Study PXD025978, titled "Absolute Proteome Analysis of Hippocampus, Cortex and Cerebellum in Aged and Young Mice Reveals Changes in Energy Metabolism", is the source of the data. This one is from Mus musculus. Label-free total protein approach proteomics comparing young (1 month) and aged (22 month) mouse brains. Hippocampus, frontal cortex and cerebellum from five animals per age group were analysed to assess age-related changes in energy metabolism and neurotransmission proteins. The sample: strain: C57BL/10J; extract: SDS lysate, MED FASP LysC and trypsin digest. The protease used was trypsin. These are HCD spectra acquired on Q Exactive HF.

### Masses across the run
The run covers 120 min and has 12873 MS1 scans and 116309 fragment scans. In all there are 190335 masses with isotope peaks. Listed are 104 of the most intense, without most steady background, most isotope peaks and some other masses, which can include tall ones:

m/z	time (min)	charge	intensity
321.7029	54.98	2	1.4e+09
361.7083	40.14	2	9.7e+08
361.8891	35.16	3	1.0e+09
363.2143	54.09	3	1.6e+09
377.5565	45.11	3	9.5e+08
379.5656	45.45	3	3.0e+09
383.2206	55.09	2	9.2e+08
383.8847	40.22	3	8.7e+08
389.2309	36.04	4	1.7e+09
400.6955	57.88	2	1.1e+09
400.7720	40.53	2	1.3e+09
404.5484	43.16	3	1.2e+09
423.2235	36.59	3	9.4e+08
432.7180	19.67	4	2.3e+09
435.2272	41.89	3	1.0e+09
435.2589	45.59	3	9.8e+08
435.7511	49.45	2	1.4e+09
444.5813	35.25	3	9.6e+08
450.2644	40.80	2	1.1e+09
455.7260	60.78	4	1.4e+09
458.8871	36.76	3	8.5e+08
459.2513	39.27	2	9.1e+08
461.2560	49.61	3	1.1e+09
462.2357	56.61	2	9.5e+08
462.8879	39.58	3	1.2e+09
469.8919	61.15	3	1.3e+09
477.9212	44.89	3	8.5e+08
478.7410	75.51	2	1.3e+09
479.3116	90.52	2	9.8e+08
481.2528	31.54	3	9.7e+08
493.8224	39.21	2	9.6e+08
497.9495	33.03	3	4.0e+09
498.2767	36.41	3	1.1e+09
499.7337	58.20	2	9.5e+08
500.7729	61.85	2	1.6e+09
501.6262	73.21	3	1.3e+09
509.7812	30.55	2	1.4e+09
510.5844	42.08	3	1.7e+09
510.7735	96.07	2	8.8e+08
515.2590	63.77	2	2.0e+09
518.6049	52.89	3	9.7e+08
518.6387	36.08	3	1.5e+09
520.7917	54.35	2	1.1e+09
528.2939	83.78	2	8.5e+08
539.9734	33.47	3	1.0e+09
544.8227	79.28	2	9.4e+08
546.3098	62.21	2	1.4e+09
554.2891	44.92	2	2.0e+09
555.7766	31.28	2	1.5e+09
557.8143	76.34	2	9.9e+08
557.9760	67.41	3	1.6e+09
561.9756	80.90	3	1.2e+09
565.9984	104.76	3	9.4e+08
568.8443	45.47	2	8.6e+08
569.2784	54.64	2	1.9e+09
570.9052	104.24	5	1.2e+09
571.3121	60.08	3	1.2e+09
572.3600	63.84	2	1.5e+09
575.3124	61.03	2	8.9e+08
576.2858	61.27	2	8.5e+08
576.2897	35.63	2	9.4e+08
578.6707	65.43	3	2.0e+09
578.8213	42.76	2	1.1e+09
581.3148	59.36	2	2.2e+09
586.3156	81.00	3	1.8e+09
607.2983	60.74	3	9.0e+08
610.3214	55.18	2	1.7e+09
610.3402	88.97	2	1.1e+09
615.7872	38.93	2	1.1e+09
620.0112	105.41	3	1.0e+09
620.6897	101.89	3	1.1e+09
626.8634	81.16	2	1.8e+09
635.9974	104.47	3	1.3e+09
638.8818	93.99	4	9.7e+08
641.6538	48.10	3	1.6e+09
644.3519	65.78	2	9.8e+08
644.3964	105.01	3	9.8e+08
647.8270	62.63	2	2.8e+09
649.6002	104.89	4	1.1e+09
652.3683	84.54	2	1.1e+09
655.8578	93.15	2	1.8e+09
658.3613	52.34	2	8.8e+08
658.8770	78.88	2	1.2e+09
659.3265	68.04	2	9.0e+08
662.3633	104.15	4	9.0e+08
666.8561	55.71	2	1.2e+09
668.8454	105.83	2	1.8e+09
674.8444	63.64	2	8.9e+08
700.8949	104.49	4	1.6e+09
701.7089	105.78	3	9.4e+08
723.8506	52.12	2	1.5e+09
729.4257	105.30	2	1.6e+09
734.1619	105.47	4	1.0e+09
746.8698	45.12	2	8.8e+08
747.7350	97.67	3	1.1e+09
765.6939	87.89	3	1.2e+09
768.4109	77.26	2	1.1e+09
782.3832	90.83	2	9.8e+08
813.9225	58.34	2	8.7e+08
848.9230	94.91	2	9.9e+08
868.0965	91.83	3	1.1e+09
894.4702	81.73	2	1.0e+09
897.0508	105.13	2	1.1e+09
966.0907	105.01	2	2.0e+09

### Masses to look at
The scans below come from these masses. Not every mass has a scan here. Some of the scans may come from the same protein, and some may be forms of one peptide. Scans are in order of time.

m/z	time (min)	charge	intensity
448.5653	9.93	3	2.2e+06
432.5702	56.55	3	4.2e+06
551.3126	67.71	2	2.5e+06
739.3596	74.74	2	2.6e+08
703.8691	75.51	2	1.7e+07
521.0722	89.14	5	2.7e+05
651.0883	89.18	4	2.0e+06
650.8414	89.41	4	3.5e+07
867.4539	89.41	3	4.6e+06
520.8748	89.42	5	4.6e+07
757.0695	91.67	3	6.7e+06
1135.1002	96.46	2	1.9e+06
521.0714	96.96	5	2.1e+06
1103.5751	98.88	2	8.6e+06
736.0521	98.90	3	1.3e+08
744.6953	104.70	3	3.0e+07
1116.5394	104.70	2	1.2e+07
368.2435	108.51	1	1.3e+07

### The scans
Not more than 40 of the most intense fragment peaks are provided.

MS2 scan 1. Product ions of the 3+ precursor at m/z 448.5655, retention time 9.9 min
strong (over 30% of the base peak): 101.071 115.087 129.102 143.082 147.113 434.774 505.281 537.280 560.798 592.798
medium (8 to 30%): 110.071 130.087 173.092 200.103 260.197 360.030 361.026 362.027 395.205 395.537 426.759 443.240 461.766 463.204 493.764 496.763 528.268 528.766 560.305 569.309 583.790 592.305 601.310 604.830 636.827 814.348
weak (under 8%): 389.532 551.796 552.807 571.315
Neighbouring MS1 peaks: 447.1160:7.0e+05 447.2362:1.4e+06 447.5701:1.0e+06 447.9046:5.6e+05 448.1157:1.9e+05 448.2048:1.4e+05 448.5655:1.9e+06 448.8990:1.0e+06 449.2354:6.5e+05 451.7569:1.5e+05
Assignment: AAQSTAM(+15.99)NRHIK
Estimated confidence: almost certain
Lower-ranked matches: none
Interpreted peaks:
immonium Q 101.071
immonium H 110.071
a2 115.087
y1-18 129.102
y1-17 130.087
b2 143.082
y1 147.113
int(TA) 173.092
int(AQ) 200.103
y2 260.197
y7(2+) 443.240
y8-64(2+) 461.766
y8(2+) 493.764
y9-64(2+) 505.281
y9-17(2+) 528.766
y9(2+) 537.280
y10-64(2+) 569.309
y10-18(2+) 592.305
y10-17(2+) 592.798
y10(2+) 601.310
y11-64(2+) 604.830
y11(2+) 636.827

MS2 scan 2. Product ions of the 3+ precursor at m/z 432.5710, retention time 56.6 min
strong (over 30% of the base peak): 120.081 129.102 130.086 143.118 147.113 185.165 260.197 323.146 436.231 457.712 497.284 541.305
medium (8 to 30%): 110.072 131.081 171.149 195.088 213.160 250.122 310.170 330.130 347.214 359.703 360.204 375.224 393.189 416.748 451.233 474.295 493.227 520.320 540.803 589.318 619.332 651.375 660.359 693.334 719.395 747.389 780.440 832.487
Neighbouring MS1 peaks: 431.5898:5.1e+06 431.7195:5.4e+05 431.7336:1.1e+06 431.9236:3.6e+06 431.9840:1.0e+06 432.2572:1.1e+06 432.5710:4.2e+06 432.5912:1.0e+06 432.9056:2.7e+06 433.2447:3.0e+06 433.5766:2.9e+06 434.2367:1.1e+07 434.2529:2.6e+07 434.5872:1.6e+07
Assignment: GHQLLSADVDIK
Estimated confidence: almost certain
Lower-ranked matches: none
Interpreted peaks:
immonium H 110.072
y1-18 129.102
y1-17 130.086
y1 147.113
b2 195.088
y2 260.197
b3 323.146
int(DVD) 330.130
y3 375.224
b4 436.231
y4 474.295
y5 589.318
y6 660.359
y7 747.389

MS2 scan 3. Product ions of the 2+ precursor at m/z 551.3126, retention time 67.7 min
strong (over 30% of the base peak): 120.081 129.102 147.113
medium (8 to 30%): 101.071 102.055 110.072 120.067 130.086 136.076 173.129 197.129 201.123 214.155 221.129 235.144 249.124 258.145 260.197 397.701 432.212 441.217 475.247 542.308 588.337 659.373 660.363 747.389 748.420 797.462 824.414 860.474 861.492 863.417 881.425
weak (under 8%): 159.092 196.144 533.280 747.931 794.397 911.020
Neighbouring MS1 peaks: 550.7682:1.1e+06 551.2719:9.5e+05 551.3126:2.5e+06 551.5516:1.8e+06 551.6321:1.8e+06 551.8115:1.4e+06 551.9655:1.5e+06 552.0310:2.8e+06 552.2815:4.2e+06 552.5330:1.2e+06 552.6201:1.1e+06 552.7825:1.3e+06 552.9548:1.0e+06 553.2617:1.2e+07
Compared with scan 2, the neutral mass is about 194.08 Da lighter. Shared peaks include that scan's y1, y2, y6 and y7.
Assignment: QLLSADVDIK
Estimated confidence: almost certain
Lower-ranked matches: none
Interpreted peaks:
a1 101.071
y1-18 129.102
y1-17 130.086
y1 147.113
a2 214.155
y2 260.197
parent-18(2+) 542.308
y6 660.363
y7 747.389
b8-18 824.414
y8 860.474

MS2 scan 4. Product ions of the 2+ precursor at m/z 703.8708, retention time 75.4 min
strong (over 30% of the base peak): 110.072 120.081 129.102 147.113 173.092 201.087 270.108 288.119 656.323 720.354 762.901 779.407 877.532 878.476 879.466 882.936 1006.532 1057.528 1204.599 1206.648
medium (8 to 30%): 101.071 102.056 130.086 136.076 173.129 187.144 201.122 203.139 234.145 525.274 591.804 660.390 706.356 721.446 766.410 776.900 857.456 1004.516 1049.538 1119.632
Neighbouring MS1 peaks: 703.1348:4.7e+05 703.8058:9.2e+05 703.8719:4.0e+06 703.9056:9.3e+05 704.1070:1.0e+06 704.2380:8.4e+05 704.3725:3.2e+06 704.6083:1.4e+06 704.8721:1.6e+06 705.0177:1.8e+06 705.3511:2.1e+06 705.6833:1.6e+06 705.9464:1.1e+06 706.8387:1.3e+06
Assignment: AESLQVTRGDFLA
Estimated confidence: almost certain
Lower-ranked matches: none
Interpreted peaks:
immonium Q 101.071
immonium E 102.056
immonium F 120.081
a2 173.092
int(SL-28) 173.129
b2 201.087
int(SL) 201.122
y2 203.139
b3-18 270.108
b3 288.119
y7 779.407
y8 878.476
y9 1006.532
b10 1057.528
b11 1204.599
y11 1206.648

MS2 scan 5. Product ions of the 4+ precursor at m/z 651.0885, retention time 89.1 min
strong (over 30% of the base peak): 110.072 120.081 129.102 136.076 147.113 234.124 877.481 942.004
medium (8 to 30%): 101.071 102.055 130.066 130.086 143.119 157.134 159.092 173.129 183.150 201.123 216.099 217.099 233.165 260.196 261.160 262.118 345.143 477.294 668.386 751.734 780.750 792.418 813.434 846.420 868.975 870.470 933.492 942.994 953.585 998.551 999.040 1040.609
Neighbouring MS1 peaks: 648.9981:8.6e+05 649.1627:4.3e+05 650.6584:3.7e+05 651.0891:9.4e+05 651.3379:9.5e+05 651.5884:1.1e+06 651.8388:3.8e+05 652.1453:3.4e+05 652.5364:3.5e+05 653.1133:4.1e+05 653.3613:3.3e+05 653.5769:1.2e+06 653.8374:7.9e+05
Assignment: NFSGAELEGLVRAAQSTAMN(+0.98)RHIK
Estimated confidence: more likely than not
Lower-ranked matches: none
Interpreted peaks:
immonium Q 101.071
immonium E 102.055
immonium H 110.072
immonium F 120.081
y1-18 129.102
y1-17 130.086
y1 147.113
int(QS) 216.099
a2 234.124
y2 260.196
b2 262.118
int(SGAE) 345.143
y5 668.386
y21(3+) 751.734
y22(3+) 780.750
y14(2+) 792.418
y16-17(2+) 868.975
y7 870.470
y16(2+) 877.481
y17-17(2+) 933.492
y17(2+) 942.004
y18(2+) 998.551

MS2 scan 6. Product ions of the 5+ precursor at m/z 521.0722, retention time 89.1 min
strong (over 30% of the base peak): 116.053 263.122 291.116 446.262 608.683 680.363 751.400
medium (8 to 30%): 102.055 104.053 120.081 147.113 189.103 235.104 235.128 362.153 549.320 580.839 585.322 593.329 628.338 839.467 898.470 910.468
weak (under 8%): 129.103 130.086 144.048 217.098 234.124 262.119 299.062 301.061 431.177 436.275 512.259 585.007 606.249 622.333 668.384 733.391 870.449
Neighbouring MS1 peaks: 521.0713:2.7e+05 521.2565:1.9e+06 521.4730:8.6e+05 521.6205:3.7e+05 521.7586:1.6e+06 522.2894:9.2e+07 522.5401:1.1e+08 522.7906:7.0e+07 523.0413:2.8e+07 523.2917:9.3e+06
Assignment: NFSGAELEGLVRAAQSTAMN(+0.98)RHIK
Estimated confidence: more likely than not
Lower-ranked matches: none
Interpreted peaks:
immonium E 102.055
immonium M 104.053
immonium F 120.081
y1-18 129.103
y1-17 130.086
y1 147.113
a2 234.124
b2 262.119
y16(3+) 585.322
b6 606.249
y17(3+) 628.338
y5 668.384

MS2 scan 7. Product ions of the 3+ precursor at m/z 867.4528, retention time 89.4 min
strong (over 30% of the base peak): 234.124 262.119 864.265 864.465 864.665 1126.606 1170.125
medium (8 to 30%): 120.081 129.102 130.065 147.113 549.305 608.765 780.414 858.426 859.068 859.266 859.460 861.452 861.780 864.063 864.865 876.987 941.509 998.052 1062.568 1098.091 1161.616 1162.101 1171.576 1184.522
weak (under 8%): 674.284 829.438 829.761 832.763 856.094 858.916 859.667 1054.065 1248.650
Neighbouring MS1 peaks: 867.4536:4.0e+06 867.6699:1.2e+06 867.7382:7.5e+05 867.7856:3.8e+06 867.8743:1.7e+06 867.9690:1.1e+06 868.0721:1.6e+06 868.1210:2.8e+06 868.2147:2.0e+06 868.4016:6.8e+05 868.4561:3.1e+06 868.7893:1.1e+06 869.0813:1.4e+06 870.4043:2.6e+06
Assignment: NFSGAELEGLVRAAQSTAMNRHIK
Estimated confidence: highly likely
Lower-ranked matches: none
Interpreted peaks:
immonium F 120.081
y1-18 129.102
y1 147.113
a2 234.124
b2 262.119
y22(3+) 780.414
y23(3+) 829.438
parent-18(3+) 861.452
parent-17(3+) 861.780
y16(2+) 876.987
y17(2+) 941.509
y18(2+) 998.052
y19-17(2+) 1054.065
y19(2+) 1062.568
y20(2+) 1098.091
y21(2+) 1126.606
y22(2+) 1170.125

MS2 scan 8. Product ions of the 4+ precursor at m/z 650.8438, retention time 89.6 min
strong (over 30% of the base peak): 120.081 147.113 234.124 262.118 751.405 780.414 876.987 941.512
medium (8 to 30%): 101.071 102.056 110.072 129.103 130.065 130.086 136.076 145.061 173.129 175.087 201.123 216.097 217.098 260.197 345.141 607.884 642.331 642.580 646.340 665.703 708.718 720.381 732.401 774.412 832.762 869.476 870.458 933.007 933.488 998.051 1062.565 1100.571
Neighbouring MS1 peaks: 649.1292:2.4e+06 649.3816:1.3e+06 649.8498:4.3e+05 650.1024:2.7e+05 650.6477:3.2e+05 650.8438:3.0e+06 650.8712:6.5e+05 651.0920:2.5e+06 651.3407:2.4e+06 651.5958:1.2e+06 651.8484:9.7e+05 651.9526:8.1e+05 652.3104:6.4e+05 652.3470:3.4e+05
The same neutral mass as scan 7, in a different charge state and at about the same time. Shared peaks include scan 7's b2, y1, y16(2+), y17(2+), y18(2+), y19(2+) and y22(3+).
Assignment: NFSGAELEGLVRAAQSTAMNRHIK
Estimated confidence: highly likely
Lower-ranked matches: none
Interpreted peaks:
immonium Q 101.071
immonium E 102.056
immonium H 110.072
immonium F 120.081
y1-18 129.103
y1-17 130.086
int(SG) 145.061
y1 147.113
int(QS) 216.097
a2 234.124
y2 260.197
b2 262.118
int(SGAE) 345.141
parent-18(4+) 646.340
y18(3+) 665.703
y19(3+) 708.718
y20(3+) 732.401
y21(3+) 751.405
y22(3+) 780.414
y7 869.476
y16(2+) 876.987
y17(2+) 941.512
y18(2+) 998.051
y19(2+) 1062.565

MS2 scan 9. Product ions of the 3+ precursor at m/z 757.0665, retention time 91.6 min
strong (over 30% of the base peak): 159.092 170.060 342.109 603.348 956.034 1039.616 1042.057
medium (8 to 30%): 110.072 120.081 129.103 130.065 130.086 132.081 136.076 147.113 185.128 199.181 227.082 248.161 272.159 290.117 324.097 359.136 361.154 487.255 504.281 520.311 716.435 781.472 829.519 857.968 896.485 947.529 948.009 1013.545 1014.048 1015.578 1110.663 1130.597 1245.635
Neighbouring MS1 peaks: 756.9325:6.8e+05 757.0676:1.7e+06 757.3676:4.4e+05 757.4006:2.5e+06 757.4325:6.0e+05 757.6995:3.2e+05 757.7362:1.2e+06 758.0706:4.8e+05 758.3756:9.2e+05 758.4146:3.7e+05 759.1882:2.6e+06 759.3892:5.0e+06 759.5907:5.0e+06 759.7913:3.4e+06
Assignment: WGDPVTRVLDDGELLVQQTK
Estimated confidence: almost certain
Lower-ranked matches: none
Interpreted peaks:
y1-18 129.103
y1-17 130.086
y1 147.113
immonium W 159.092
y2 248.161
b3 359.136
y4-17 487.255
y4 504.281
y5 603.348
y6 716.435
y7 829.519
y15(2+) 857.968
y17-17(2+) 947.529
y17(2+) 956.034
y18(2+) 1013.545
y18(2+) isotope 1014.048
y9 1015.578
y19(2+) 1042.057
y10 1130.597
y11 1245.635

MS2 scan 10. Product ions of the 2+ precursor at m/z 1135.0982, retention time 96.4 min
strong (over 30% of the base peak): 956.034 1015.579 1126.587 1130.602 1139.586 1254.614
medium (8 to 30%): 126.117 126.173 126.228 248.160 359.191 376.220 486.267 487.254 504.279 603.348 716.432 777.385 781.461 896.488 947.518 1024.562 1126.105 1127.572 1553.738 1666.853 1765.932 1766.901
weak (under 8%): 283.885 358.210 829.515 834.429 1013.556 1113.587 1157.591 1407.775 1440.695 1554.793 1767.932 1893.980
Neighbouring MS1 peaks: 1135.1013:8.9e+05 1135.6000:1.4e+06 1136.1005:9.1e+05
Same neutral mass as scan 9, at another charge, but 5 min later. Recurring here: that scan's y4, y5, y6, y7, y9, y10, y17(2+) and y18(2+).
Assignment: WGDPVTRVLDDGELLVQQTK
Estimated confidence: almost certain
Lower-ranked matches: none
Interpreted peaks:
y2 248.160
y3-18 358.210
y3-17 359.191
y3 376.220
y4-18 486.267
y4-17 487.254
y4 504.279
y5 603.348
y6 716.432
b14(2+) 777.385
y7 829.515
y17-17(2+) 947.518
y17(2+) 956.034
y18(2+) 1013.556
y9 1015.579
b9 1024.562
y10-17 1113.587
parent-18(2+) 1126.105
parent-17(2+) 1126.587
y10 1130.602
b10 1139.586
b11 1254.614
b13 1440.695
b15 1666.853
b16 1765.932
b17 1893.980

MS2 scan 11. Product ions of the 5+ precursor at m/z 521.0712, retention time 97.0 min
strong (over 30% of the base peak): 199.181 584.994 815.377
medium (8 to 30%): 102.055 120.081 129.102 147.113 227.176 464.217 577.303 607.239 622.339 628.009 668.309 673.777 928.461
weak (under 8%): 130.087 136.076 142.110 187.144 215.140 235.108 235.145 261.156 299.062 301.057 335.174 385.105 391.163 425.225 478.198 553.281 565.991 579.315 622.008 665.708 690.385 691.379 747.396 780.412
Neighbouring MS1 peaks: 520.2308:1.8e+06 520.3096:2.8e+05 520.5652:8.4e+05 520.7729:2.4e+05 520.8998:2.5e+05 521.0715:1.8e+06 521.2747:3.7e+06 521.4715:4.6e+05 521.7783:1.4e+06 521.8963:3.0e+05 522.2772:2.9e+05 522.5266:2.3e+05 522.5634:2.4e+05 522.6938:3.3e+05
Against scan 8, this peptide measures about 0.97 Da heavier. Shared peaks include scan 8's y1, y18(3+) and y22(3+).
Assignment: N(+0.98)FSGAELEGLVRAAQSTAMNRHIK
Estimated confidence: more likely than not
Lower-ranked matches: none
Interpreted peaks:
immonium E 102.055
immonium F 120.081
y1-18 129.102
y1-17 130.087
y1 147.113
a2 235.108
int(STAM) 391.163
b5 478.198
y15(3+) 565.991
y16(3+) 584.994
b6 607.239
y17(3+) 628.009
y18(3+) 665.708
y22(3+) 780.412

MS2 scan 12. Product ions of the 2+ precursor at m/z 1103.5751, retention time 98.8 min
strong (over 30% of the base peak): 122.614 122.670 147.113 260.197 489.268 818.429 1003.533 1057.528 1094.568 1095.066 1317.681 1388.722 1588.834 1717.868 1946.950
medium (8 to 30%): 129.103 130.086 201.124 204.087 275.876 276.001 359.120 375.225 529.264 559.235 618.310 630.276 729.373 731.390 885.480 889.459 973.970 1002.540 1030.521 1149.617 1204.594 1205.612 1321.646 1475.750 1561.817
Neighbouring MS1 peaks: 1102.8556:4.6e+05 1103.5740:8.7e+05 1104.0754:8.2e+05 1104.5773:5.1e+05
Compared with scan 4, this peptide measures about 799.41 Da heavier. Recurring here: that scan's b10 and b11. Shifted by that mass: scan 4's y2 to 1002.540 (y9 here).
Assignment: AESLQVTRGDFLASLENDIK
Estimated confidence: almost certain
Lower-ranked matches: none
Interpreted peaks:
y1-18 129.103
y1-17 130.086
y1 147.113
int(SL) 201.124
y2 260.197
int(END) 359.120
y3 375.225
y4 489.268
b5 529.264
y5 618.310
b7 729.373
y6 731.390
y7 818.429
b8 885.480
y8 889.459
b18(2+) 973.970
y9 1002.540
y18(2+) 1003.533
b19(2+) 1030.521
b10 1057.528
parent-18(2+) 1094.568
parent-17(2+) 1095.066
y10 1149.617
b11 1204.594
b12 1317.681
b13 1388.722
b14 1475.750
b15 1588.834
b16 1717.868
b18 1946.950

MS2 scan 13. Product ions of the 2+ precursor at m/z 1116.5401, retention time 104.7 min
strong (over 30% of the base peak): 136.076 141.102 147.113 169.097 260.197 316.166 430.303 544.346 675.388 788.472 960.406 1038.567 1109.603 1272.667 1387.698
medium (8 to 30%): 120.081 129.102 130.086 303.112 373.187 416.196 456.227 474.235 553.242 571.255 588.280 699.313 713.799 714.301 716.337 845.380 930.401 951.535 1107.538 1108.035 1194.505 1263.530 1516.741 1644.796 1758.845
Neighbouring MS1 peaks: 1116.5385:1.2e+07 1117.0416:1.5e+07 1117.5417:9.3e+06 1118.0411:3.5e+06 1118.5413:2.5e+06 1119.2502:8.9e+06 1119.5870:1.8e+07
Assignment: PAFGTNQEDYASYIMNGIIK
Estimated confidence: almost certain
Lower-ranked matches: none
Interpreted peaks:
immonium F 120.081
y1-18 129.102
y1-17 130.086
immonium Y 136.076
a2 141.102
y1 147.113
b2 169.097
y2 260.197
int(MNG) 303.112
b3 316.166
b4 373.187
int(IMNG) 416.196
y4 430.303
b5-18 456.227
b5 474.235
y5 544.346
b6-17 571.255
b6 588.280
y6 675.388
b7-17 699.313
b7 716.337
y7 788.472
b8 845.380
y8 951.535
b9 960.406
y9 1038.567
parent-18(2+) 1107.538
parent-18(2+) isotope 1108.035
y10 1109.603
b11 1194.505
b12-18 1263.530
y11 1272.667
y12 1387.698
y13 1516.741
y14 1644.796
y15 1758.845

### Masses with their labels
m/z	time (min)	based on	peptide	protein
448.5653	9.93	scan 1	AAQSTAM(+15.99)NRHIK	Nsf
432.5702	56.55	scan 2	GHQLLSADVDIK	Nsf
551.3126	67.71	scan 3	QLLSADVDIK	Nsf
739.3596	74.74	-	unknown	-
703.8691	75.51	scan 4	AESLQVTRGDFLA	Nsf
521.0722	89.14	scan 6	NFSGAELEGLVRAAQSTAMN(+0.98)RHIK (uncertain)	Nsf, if the peptide is right
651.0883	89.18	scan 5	NFSGAELEGLVRAAQSTAMN(+0.98)RHIK (uncertain)	Nsf, if the peptide is right
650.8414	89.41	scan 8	NFSGAELEGLVRAAQSTAMNRHIK	Nsf
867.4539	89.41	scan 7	NFSGAELEGLVRAAQSTAMNRHIK	Nsf
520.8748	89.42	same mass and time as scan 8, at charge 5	NFSGAELEGLVRAAQSTAMNRHIK	Nsf
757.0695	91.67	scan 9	WGDPVTRVLDDGELLVQQTK	Nsf
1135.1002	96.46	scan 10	WGDPVTRVLDDGELLVQQTK	Nsf
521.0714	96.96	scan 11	N(+0.98)FSGAELEGLVRAAQSTAMNRHIK (uncertain)	Nsf, if the peptide is right
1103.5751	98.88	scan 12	AESLQVTRGDFLASLENDIK	Nsf
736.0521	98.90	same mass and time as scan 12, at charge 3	AESLQVTRGDFLASLENDIK	Nsf
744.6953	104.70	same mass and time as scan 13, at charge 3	PAFGTNQEDYASYIMNGIIK	Nsf
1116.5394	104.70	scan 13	PAFGTNQEDYASYIMNGIIK	Nsf
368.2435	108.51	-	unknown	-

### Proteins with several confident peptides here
- Scans 1, 2, 3, 4, 7, 8, 9, 10, 12 and 13: 8 peptides of Vesicle-fusing ATPase (Nsf, P46460). These scans cover residues 416-427, 435-458 and 470-529 of its 744 residues. Scans 5, 6 and 11 may belong here too.